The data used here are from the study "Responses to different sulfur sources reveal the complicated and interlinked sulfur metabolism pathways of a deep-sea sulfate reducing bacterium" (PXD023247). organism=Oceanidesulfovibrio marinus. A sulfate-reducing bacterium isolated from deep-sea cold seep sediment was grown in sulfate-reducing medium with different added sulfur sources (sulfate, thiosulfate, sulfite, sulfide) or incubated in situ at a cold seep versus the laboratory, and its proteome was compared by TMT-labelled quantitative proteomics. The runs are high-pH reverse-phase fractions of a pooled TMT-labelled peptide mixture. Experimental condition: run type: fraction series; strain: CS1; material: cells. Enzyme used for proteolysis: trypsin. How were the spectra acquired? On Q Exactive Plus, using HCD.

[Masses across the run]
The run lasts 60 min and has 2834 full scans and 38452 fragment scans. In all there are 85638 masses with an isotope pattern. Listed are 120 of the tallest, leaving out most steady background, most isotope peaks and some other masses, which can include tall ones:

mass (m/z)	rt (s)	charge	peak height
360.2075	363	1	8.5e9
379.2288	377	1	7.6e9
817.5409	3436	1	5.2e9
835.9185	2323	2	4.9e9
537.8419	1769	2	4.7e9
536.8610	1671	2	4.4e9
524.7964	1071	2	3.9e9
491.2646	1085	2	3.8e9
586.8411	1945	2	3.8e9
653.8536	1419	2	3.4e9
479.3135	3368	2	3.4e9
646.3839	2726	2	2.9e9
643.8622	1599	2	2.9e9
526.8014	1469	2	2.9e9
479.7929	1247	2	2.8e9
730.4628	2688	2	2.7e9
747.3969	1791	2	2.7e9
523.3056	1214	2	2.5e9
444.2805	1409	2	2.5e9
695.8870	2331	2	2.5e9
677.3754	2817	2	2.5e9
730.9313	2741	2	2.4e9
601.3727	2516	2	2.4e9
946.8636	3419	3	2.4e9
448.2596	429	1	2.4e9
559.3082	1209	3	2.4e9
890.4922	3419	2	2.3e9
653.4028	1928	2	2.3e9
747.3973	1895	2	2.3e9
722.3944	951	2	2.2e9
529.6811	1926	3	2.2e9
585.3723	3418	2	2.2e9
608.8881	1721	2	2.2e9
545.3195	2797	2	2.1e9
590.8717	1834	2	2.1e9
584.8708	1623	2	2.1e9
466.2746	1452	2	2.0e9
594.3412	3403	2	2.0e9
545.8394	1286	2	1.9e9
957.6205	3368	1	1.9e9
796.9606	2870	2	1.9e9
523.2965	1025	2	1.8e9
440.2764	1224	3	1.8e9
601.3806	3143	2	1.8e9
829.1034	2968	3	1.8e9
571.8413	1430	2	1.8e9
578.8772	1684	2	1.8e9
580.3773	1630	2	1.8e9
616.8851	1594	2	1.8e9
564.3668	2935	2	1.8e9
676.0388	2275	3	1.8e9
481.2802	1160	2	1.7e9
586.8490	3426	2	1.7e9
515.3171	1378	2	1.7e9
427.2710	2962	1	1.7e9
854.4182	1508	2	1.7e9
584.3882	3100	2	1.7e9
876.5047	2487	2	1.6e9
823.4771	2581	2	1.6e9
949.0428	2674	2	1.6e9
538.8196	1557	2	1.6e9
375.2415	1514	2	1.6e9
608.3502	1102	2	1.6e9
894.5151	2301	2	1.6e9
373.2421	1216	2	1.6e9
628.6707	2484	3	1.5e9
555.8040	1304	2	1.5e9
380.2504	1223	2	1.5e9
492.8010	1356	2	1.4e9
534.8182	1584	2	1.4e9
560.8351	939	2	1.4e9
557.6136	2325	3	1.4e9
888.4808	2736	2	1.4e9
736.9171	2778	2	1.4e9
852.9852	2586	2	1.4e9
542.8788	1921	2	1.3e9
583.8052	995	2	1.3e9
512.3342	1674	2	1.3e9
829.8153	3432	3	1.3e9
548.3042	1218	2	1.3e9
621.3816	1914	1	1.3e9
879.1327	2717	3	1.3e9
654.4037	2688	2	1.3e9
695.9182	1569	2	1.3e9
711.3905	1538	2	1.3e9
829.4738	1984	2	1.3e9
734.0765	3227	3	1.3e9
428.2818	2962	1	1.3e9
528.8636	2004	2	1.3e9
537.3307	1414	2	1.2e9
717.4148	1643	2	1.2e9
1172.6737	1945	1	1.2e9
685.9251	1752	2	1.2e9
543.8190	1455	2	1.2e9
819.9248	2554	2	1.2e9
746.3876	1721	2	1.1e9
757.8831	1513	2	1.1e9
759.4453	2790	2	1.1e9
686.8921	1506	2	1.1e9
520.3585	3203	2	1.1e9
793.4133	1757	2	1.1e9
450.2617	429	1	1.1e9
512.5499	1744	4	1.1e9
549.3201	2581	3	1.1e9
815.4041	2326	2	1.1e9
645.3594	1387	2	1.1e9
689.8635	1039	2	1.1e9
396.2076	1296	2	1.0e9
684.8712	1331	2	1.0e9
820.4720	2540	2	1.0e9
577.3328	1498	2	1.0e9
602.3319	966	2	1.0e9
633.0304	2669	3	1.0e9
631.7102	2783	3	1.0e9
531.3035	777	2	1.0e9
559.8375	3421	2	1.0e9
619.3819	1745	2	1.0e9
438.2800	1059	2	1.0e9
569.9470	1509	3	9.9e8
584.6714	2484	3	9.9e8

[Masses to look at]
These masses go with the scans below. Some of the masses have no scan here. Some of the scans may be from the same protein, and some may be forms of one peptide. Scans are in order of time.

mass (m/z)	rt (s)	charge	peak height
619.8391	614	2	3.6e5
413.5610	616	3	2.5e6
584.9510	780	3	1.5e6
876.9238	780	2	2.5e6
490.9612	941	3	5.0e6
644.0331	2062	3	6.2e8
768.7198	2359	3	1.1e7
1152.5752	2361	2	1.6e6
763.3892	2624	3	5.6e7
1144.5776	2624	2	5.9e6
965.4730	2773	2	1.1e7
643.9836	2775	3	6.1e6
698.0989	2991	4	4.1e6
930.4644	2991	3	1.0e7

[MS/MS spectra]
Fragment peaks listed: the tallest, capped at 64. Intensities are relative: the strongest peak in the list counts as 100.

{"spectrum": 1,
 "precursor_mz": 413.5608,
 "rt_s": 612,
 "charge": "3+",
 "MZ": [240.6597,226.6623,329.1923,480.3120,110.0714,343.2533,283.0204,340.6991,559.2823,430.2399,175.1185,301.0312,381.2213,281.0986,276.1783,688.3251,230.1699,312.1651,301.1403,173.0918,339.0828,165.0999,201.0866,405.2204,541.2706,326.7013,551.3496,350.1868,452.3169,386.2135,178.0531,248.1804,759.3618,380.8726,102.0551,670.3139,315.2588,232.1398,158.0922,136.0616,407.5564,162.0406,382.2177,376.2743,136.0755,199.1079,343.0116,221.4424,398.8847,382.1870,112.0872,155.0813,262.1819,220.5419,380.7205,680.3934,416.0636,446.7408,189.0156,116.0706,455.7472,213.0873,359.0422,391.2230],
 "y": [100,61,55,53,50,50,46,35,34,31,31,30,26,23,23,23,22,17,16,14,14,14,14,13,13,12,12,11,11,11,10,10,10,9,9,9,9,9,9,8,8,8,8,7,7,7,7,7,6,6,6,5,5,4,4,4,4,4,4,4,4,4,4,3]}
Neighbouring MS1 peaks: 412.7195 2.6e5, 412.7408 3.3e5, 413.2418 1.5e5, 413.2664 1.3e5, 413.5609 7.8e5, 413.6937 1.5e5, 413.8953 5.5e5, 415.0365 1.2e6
Peptide candidates:
#1 [+229.1629]-LHAQ[+0.9840]ETPGR, 99%
Source protein: Acyl-CoA dehydrogenase (E8L03_08910, A0ABX6NEM8)
Peak identities: 175.1185 is y1 | 232.1398 is y2 | 329.1923 is y3 | 165.0999 is y3²⁺ | 430.2399 is y4 | 559.2823 is y5 | 688.3251 is y6 | 759.3618 is y7 | 343.2533 is b1 | 480.3120 is b2 | 240.6597 is b2²⁺ | 551.3496 is b3 | 276.1783 is b3²⁺ | 680.3934 is b4 | 340.6991 is b4²⁺ | 405.2204 is b5²⁺ | 455.7472 is b6²⁺ | 158.0922 is y1-NH3 | 312.1651 is y3-NH3 | 541.2706 is y5-H2O | 670.3139 is y6-H2O | 446.7408 is b6-H2O²⁺ | 315.2588 is a1 | 452.3169 is a2 | 407.5564 is p-H2O³⁺ | 155.0813 is internal PG | 173.0918 is internal AQ[+0.9840]-CO | 199.1079 is internal TP | 201.0866 is internal AQ[+0.9840] | 102.0551 is E immonium | 110.0714 is H immonium | 112.0872 is R-NH3 immonium | 230.1699 is tag ion

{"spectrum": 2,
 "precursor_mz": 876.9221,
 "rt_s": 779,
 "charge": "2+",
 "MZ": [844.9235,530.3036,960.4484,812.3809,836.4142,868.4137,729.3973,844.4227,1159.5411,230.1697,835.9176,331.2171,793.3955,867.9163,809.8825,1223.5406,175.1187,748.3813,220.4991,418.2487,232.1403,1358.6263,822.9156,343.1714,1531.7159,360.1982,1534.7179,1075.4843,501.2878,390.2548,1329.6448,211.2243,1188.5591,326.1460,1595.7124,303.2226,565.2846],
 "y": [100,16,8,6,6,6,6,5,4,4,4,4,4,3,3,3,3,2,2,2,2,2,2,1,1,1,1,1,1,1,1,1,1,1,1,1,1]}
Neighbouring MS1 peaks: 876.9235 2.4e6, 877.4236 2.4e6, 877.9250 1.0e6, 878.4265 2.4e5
Peptide candidates:
#1 [+229.1629]-TSM[+15.9949]LDNNSDAVQGR, 99%
Source protein: HEPN domain-containing protein (DQK91_14955, A0A6P1ZI50)
Peak identities: 175.1187 is y1 | 232.1403 is y2 | 360.1982 is y3 | 530.3036 is y5 | 960.4484 is y9 | 1075.4843 is y10 | 1188.5591 is y11 | 331.2171 is b1 | 418.2487 is b2 | 565.2846 is b3 | 793.3955 is b5 | 1223.5406 is b9 | 343.1714 is y3-NH3 | 1358.6263 is y13-CH4SO | 501.2878 is b3-CH4SO | 729.3973 is b5-CH4SO | 1159.5411 is b9-CH4SO | 1329.6448 is b11-CH4SO | 303.2226 is a1 | 390.2548 is a2 | 844.9235 is p-CH4SO²⁺ | 867.9163 is p-H2O²⁺ | 868.4137 is p-NH3²⁺ | 230.1697 is tag ion

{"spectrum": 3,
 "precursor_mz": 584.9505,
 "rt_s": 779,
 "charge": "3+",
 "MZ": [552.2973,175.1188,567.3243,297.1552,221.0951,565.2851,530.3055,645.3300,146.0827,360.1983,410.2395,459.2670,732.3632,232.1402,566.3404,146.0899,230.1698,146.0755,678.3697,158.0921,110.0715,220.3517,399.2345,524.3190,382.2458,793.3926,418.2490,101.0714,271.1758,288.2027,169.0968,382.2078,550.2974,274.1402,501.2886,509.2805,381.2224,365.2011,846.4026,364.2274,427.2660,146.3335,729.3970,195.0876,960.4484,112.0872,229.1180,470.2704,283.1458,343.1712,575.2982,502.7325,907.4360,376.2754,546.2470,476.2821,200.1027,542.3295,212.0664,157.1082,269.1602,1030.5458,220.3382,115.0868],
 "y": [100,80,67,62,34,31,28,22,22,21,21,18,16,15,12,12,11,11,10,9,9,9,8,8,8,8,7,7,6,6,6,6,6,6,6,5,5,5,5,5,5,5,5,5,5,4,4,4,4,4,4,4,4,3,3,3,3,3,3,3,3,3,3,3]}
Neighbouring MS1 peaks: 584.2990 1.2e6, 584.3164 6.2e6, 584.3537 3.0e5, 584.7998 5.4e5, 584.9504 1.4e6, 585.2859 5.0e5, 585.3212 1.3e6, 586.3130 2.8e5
Same neutral mass as scan 2, at another charge and at about the same time. Shared peaks include that scan's b2, b3, b5, y1, y2, y3, y5 and y9.
Peptide candidates:
#1 [+229.1629]-TSM[+15.9949]LDNNSDAVQGR, 99%
Source protein: HEPN domain-containing protein (DQK91_14955, A0A6P1ZI50)
Peak identities: 175.1188 is y1 | 232.1402 is y2 | 360.1983 is y3 | 459.2670 is y4 | 530.3055 is y5 | 645.3300 is y6 | 732.3632 is y7 | 846.4026 is y8 | 960.4484 is y9 | 418.2490 is b2 | 565.2851 is b3 | 678.3697 is b4 | 793.3926 is b5 | 907.4360 is b6 | 157.1082 is y1-H2O | 158.0921 is y1-NH3 | 343.1712 is y3-NH3 | 501.2886 is b3-CH4SO | 729.3970 is b5-CH4SO | 101.0714 is Q immonium | 112.0872 is R-NH3 immonium | 230.1698 is tag ion

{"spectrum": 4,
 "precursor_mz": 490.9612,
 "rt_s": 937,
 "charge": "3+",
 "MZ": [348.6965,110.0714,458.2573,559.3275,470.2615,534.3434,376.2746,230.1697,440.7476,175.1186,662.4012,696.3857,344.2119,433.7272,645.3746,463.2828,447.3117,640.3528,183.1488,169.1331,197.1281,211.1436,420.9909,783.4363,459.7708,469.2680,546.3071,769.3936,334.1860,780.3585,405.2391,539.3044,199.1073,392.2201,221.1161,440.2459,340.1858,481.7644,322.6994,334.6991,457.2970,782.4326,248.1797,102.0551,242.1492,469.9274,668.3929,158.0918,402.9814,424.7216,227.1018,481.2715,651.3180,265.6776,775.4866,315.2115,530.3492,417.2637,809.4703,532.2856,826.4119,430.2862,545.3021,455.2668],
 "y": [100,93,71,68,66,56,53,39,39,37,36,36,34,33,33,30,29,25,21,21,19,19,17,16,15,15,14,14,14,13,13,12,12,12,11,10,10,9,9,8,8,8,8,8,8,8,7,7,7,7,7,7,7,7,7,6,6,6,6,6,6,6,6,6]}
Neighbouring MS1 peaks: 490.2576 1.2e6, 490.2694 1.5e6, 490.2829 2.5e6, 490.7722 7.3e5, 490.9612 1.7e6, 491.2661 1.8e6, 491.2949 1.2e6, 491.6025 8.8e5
Peptide candidates:
#1 [+229.1629]-TVEHLQSAK[+229.1629], 99%
Source protein: Acyl-CoA dehydrogenase (E8L03_08910, A0ABX6NEM8)
Peak identities: 376.2746 is y1 | 447.3117 is y2 | 534.3434 is y3 | 662.4012 is y4 | 775.4866 is y5 | 430.2862 is b2 | 559.3275 is b3 | 696.3857 is b4 | 348.6965 is b4²⁺ | 809.4703 is b5 | 405.2391 is b5²⁺ | 469.2680 is b6²⁺ | 645.3746 is y4-NH3 | 322.6994 is y4-H2O²⁺ | 668.3929 is a4 | 242.1492 is internal LQ | 102.0551 is E immonium | 110.0714 is H immonium | 230.1697 is tag ion

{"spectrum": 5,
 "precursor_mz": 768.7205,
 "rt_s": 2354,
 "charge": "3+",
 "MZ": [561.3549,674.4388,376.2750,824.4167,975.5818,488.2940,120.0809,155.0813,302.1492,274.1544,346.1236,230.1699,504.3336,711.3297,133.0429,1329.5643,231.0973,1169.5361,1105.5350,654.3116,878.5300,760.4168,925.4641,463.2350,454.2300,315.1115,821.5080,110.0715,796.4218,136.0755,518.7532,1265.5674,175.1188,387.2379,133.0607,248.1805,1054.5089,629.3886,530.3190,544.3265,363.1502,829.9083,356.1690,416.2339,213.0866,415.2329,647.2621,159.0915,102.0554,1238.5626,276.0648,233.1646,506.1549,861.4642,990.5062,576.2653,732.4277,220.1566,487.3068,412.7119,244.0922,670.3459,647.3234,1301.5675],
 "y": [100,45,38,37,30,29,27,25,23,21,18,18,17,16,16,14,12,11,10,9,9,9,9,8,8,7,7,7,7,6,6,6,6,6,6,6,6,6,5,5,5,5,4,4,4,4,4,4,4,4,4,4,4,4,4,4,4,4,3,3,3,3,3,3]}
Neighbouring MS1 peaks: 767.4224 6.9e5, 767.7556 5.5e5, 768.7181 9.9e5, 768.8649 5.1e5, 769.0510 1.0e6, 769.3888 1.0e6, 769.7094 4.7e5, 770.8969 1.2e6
Peptide candidates:
#1 [+229.1629]-M[+15.9949]GGYGITEDC[+57.0215]PGFLGQK[+229.1629], 99%
Source protein: Acyl-CoA dehydrogenase (E8L03_08910, A0ABX6NEM8)
Peak identities: 376.2750 is y1 | 504.3336 is y2 | 561.3549 is y3 | 674.4388 is y4 | 821.5080 is y5 | 878.5300 is y6 | 975.5818 is y7 | 488.2940 is y7²⁺ | 654.3116 is b4 | 711.3297 is b5 | 824.4167 is b6 | 925.4641 is b7 | 1054.5089 is b8 | 1169.5361 is b9 | 1329.5643 is b10 | 487.3068 is y2-NH3 | 544.3265 is y3-NH3 | 760.4168 is b6-CH4SO | 861.4642 is b7-CH4SO | 990.5062 is b8-CH4SO | 1105.5350 is b9-CH4SO | 1265.5674 is b10-CH4SO | 796.4218 is a6 | 1301.5675 is a10 | 155.0813 is internal PG | 213.0866 is internal TE-H2O | 231.0973 is internal TE | 276.0648 is internal DC[+57.0215] | 302.1492 is internal PGF | 315.1115 is internal C[+57.0215]PG | 346.1236 is internal TED | 415.2329 is internal PGFL | 506.1549 is internal TEDC[+57.0215] | 102.0554 is E immonium | 120.0809 is F immonium | 133.0429 is C(cam) immonium | 136.0755 is Y immonium | 230.1699 is tag ion

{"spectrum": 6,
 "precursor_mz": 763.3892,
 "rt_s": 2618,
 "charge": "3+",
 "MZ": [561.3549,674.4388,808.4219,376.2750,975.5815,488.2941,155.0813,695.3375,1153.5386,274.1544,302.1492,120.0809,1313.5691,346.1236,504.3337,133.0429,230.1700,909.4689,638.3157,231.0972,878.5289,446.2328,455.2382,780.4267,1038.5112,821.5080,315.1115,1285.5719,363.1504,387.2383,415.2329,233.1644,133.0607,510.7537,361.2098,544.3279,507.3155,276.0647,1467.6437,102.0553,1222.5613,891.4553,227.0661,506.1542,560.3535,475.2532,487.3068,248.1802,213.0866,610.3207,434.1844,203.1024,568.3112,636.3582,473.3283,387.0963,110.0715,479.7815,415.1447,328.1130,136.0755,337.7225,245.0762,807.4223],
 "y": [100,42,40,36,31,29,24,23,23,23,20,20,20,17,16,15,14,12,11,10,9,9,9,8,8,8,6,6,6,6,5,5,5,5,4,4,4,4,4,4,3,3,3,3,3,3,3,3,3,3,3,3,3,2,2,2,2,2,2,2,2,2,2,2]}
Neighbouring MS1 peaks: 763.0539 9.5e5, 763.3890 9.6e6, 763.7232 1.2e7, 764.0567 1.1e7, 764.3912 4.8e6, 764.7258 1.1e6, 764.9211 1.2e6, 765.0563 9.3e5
Relative to scan 5, this peptide measures about 15.99 Da lighter. The peaks in common include scan 5's y1, y2, y3, y4, y5, y6, y7 and y7²⁺. Shifted by that mass: scan 5's b4 to 638.3157, b5 to 695.3375, b6 to 808.4219, b7 to 909.4689, b8 to 1038.5112.
Peptide candidates:
#1 [+229.1629]-MGGYGITEDC[+57.0215]PGFLGQK[+229.1629], 99%
Source protein: Acyl-CoA dehydrogenase (E8L03_08910, A0ABX6NEM8)
Peak identities: 376.2750 is y1 | 504.3337 is y2 | 561.3549 is y3 | 674.4388 is y4 | 337.7225 is y4²⁺ | 821.5080 is y5 | 878.5289 is y6 | 975.5815 is y7 | 488.2941 is y7²⁺ | 568.3112 is y8²⁺ | 361.2098 is b1 | 475.2532 is b3 | 638.3157 is b4 | 695.3375 is b5 | 808.4219 is b6 | 909.4689 is b7 | 1038.5112 is b8 | 1153.5386 is b9 | 1313.5691 is b10 | 1467.6437 is b12 | 487.3068 is y2-NH3 | 544.3279 is y3-NH3 | 479.7815 is y7-NH3²⁺ | 891.4553 is b7-H2O | 610.3207 is a4 | 780.4267 is a6 | 1285.5719 is a10 | 155.0813 is internal PG | 203.1024 is internal TE-CO | 213.0866 is internal TE-H2O | 227.0661 is internal ED-H2O | 231.0972 is internal TE | 245.0762 is internal ED | 276.0647 is internal DC[+57.0215] | 302.1492 is internal PGF | 315.1115 is internal C[+57.0215]PG | 328.1130 is internal TED-H2O | 346.1236 is internal TED | 415.2329 is internal PGFL | 506.1542 is internal TEDC[+57.0215] | 102.0553 is E immonium | 120.0809 is F immonium | 133.0429 is C(cam) immonium | 136.0755 is Y immonium | 230.1700 is tag ion

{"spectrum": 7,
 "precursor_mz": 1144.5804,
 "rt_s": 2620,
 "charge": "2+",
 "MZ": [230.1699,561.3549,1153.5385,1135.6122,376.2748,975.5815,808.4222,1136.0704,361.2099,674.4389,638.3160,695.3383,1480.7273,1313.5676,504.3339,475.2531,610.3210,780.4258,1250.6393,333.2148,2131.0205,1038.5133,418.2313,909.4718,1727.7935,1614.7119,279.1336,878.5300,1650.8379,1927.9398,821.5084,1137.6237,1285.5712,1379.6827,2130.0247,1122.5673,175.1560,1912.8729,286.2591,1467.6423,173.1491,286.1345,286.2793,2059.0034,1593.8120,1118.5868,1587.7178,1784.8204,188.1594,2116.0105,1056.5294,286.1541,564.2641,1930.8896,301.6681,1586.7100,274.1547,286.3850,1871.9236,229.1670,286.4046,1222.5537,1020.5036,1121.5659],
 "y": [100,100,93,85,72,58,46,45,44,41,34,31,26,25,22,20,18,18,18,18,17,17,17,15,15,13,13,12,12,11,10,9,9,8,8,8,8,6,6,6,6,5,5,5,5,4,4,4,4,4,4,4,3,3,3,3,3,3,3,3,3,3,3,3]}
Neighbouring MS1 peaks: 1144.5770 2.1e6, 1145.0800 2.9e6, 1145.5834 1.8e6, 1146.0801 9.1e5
Same neutral mass as scan 6, at another charge and at about the same time. Recurring here: scan 6's b12, y1, y2, y3, y4, y5, y6 and y7.
Peptide candidates:
#1 [+229.1629]-MGGYGITEDC[+57.0215]PGFLGQK[+229.1629], 99%
Source protein: Acyl-CoA dehydrogenase (E8L03_08910, A0ABX6NEM8)
Peak identities: 376.2748 is y1 | 504.3339 is y2 | 561.3549 is y3 | 674.4389 is y4 | 821.5084 is y5 | 878.5300 is y6 | 975.5815 is y7 | 1135.6122 is y8 | 1250.6393 is y9 | 1379.6827 is y10 | 1480.7273 is y11 | 1593.8120 is y12 | 1650.8379 is y13 | 1927.9398 is y16 | 361.2099 is b1 | 418.2313 is b2 | 475.2531 is b3 | 638.3160 is b4 | 695.3383 is b5 | 808.4222 is b6 | 909.4718 is b7 | 1038.5133 is b8 | 1153.5385 is b9 | 1313.5676 is b10 | 1467.6423 is b12 | 1614.7119 is b13 | 1727.7935 is b14 | 1784.8204 is b15 | 1912.8729 is b16 | 1118.5868 is y8-NH3 | 1020.5036 is b8-H2O | 333.2148 is a1 | 610.3210 is a4 | 780.4258 is a6 | 1285.5712 is a10 | 1586.7100 is a13 | 1136.0704 is p-NH3²⁺ | 230.1699 is tag ion | 1587.7178 is a13 isotope

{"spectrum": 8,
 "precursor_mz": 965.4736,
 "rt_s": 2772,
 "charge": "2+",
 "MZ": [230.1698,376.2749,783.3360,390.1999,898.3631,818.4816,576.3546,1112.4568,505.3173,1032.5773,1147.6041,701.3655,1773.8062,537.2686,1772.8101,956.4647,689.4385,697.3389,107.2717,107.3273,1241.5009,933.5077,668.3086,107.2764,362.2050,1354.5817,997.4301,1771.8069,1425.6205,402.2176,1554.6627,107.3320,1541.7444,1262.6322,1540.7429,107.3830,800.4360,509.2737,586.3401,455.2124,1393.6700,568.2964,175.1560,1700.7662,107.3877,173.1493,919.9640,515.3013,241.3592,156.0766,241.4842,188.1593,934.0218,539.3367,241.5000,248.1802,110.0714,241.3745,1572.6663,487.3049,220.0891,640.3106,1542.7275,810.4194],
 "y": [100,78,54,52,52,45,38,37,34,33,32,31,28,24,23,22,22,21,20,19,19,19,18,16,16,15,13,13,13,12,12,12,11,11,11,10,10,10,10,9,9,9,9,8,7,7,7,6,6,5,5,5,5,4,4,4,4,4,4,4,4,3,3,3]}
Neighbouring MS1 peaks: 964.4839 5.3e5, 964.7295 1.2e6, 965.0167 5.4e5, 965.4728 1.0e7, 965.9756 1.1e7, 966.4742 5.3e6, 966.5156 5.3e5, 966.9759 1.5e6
Peptide candidates:
#1 [+229.1629]-C[+57.0215]FMDDVDELAEK[+229.1629], 99%
Source protein: Acyl-CoA dehydrogenase (E8L03_08910, A0ABX6NEM8)
Peak identities: 376.2749 is y1 | 505.3173 is y2 | 576.3546 is y3 | 689.4385 is y4 | 818.4816 is y5 | 933.5077 is y6 | 1032.5773 is y7 | 1147.6041 is y8 | 1262.6322 is y9 | 1393.6700 is y10 | 697.3389 is y10²⁺ | 1540.7429 is y11 | 390.1999 is b1 | 537.2686 is b2 | 668.3086 is b3 | 783.3360 is b4 | 898.3631 is b5 | 997.4301 is b6 | 1112.4568 is b7 | 1241.5009 is b8 | 1354.5817 is b9 | 1425.6205 is b10 | 1554.6627 is b11 | 487.3049 is y2-H2O | 362.2050 is a1 | 509.2737 is a2 | 640.3106 is a3 | 956.4647 is p-H2O²⁺ | 230.1698 is tag ion | 1541.7444 is y11 isotope

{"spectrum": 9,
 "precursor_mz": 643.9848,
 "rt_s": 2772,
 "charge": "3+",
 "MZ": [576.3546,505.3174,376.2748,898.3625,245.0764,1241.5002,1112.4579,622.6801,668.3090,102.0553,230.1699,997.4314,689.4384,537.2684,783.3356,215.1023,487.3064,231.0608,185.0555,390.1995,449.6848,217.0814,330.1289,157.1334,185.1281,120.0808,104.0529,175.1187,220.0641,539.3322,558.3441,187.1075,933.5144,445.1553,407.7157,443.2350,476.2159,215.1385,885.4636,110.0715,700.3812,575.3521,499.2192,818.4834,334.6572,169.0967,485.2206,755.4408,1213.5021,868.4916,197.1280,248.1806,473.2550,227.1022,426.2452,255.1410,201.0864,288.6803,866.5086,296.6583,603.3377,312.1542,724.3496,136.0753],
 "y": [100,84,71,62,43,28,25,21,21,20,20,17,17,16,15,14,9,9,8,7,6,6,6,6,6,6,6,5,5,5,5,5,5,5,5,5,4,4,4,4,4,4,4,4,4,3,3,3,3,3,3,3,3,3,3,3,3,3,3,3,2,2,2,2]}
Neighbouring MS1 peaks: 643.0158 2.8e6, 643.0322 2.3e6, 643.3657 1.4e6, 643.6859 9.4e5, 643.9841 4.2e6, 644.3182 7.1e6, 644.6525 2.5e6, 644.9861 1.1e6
Same neutral mass as scan 8, at another charge and at about the same time. The peaks in common include scan 8's b7, b8, y1, y2, y3, y4, y5 and y6.
Peptide candidates:
#1 [+229.1629]-C[+57.0215]FMDDVDELAEK[+229.1629], 99%
Source protein: Acyl-CoA dehydrogenase (E8L03_08910, A0ABX6NEM8)
Peak identities: 376.2748 is y1 | 505.3174 is y2 | 576.3546 is y3 | 288.6803 is y3²⁺ | 689.4384 is y4 | 818.4834 is y5 | 933.5144 is y6 | 390.1995 is b1 | 537.2684 is b2 | 668.3090 is b3 | 783.3356 is b4 | 898.3625 is b5 | 997.4314 is b6 | 1112.4579 is b7 | 1241.5002 is b8 | 487.3064 is y2-H2O | 558.3441 is y3-H2O | 1213.5021 is a8 | 157.1334 is internal LA-CO | 185.1281 is internal LA | 187.1075 is internal DV-CO | 201.0864 is internal AE | 215.1023 is internal DV | 217.0814 is internal DE-CO | 231.0608 is internal DD | 245.0764 is internal DE | 330.1289 is internal DDV | 445.1553 is internal DDVD | 102.0553 is E immonium | 104.0529 is M immonium | 120.0808 is F immonium | 230.1699 is tag ion

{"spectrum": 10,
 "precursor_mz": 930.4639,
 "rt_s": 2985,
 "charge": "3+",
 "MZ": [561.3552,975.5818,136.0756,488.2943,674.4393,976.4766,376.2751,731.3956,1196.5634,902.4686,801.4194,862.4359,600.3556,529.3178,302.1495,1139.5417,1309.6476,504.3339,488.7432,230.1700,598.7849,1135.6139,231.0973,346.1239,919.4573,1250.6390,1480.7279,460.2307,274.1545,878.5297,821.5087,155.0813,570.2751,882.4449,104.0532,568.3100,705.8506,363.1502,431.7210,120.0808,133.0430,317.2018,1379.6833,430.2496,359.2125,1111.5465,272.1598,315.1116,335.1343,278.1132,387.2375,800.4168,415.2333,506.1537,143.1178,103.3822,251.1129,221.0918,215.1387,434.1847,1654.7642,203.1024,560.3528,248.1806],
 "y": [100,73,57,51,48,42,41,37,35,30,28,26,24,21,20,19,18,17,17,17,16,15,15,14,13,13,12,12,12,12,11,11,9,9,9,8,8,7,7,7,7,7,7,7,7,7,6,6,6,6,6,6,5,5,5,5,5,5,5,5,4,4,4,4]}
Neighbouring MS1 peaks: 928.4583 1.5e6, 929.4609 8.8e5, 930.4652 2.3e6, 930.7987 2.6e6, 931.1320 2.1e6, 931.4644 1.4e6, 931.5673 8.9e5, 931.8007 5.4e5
Compared with scan 7, the neutral mass is about 501.22 Da heavier. Shared peaks include scan 7's y4, y5, y6, y7, y8, y9, y10 and y11. Moved by the same mass: scan 7's b1 to 862.4359 (b6 here), b2 to 919.4573 (b7 here), b3 to 976.4766 (b8 here), b4 to 1139.5417 (b9 here), b5 to 1196.5634 (b10 here).
Peptide candidates:
#1 [+229.1629]-EAVAMMGGYGITEDC[+57.0215]PGFLGQK[+229.1629], 99%
Source protein: Acyl-CoA dehydrogenase (E8L03_08910, A0ABX6NEM8)
Peak identities: 376.2751 is y1 | 504.3339 is y2 | 561.3552 is y3 | 674.4393 is y4 | 821.5087 is y5 | 878.5297 is y6 | 975.5818 is y7 | 488.2943 is y7²⁺ | 1135.6139 is y8 | 568.3100 is y8²⁺ | 1250.6390 is y9 | 1379.6833 is y10 | 1480.7279 is y11 | 359.2125 is b1 | 430.2496 is b2 | 529.3178 is b3 | 600.3556 is b4 | 731.3956 is b5 | 862.4359 is b6 | 919.4573 is b7 | 976.4766 is b8 | 1139.5417 is b9 | 1196.5634 is b10 | 1309.6476 is b11 | 1654.7642 is b14 | 1111.5465 is a9 | 155.0813 is internal PG | 203.1024 is internal TE-CO | 215.1387 is internal IT | 221.0918 is internal GY | 231.0973 is internal TE | 272.1598 is internal GIT | 278.1132 is internal GGY | 302.1495 is internal PGF | 315.1116 is internal C[+57.0215]PG | 335.1343 is internal GGYG | 346.1239 is internal TED | 415.2333 is internal PGFL | 506.1537 is internal TEDC[+57.0215] | 104.0532 is M immonium | 120.0808 is F immonium | 133.0430 is C(cam) immonium | 136.0756 is Y immonium | 230.1700 is tag ion

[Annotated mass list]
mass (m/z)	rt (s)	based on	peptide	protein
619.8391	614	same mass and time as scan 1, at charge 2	[+229.1629]-LHAQ[+0.9840]ETPGR	Acyl-CoA dehydrogenase (A0ABX6NEM8)
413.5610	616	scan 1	[+229.1629]-LHAQ[+0.9840]ETPGR	Acyl-CoA dehydrogenase (A0ABX6NEM8)
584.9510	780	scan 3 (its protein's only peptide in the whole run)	[+229.1629]-TSM[+15.9949]LDNNSDAVQGR	HEPN domain-containing protein (A0A6P1ZI50) (rests on one peptide)
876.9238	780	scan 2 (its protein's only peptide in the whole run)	[+229.1629]-TSM[+15.9949]LDNNSDAVQGR	HEPN domain-containing protein (A0A6P1ZI50) (rests on one peptide)
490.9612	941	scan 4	[+229.1629]-TVEHLQSAK[+229.1629]	Acyl-CoA dehydrogenase (A0ABX6NEM8)
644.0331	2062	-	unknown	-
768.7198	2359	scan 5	[+229.1629]-M[+15.9949]GGYGITEDC[+57.0215]PGFLGQK[+229.1629]	Acyl-CoA dehydrogenase (A0ABX6NEM8)
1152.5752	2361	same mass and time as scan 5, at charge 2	[+229.1629]-M[+15.9949]GGYGITEDC[+57.0215]PGFLGQK[+229.1629]	Acyl-CoA dehydrogenase (A0ABX6NEM8)
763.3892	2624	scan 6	[+229.1629]-MGGYGITEDC[+57.0215]PGFLGQK[+229.1629]	Acyl-CoA dehydrogenase (A0ABX6NEM8)
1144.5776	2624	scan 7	[+229.1629]-MGGYGITEDC[+57.0215]PGFLGQK[+229.1629]	Acyl-CoA dehydrogenase (A0ABX6NEM8)
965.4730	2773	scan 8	[+229.1629]-C[+57.0215]FMDDVDELAEK[+229.1629]	Acyl-CoA dehydrogenase (A0ABX6NEM8)
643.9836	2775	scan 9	[+229.1629]-C[+57.0215]FMDDVDELAEK[+229.1629]	Acyl-CoA dehydrogenase (A0ABX6NEM8)
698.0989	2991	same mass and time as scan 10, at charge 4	[+229.1629]-EAVAMMGGYGITEDC[+57.0215]PGFLGQK[+229.1629]	Acyl-CoA dehydrogenase (A0ABX6NEM8)
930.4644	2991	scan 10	[+229.1629]-EAVAMMGGYGITEDC[+57.0215]PGFLGQK[+229.1629]	Acyl-CoA dehydrogenase (A0ABX6NEM8)

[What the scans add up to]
- Scans 1, 4, 5, 6, 7, 8, 9 and 10: 5 peptides of Acyl-CoA dehydrogenase (E8L03_08910, A0ABX6NEM8). These scans cover residues 455-476, 519-527, 542-550 and 581-592 of its 700 residues.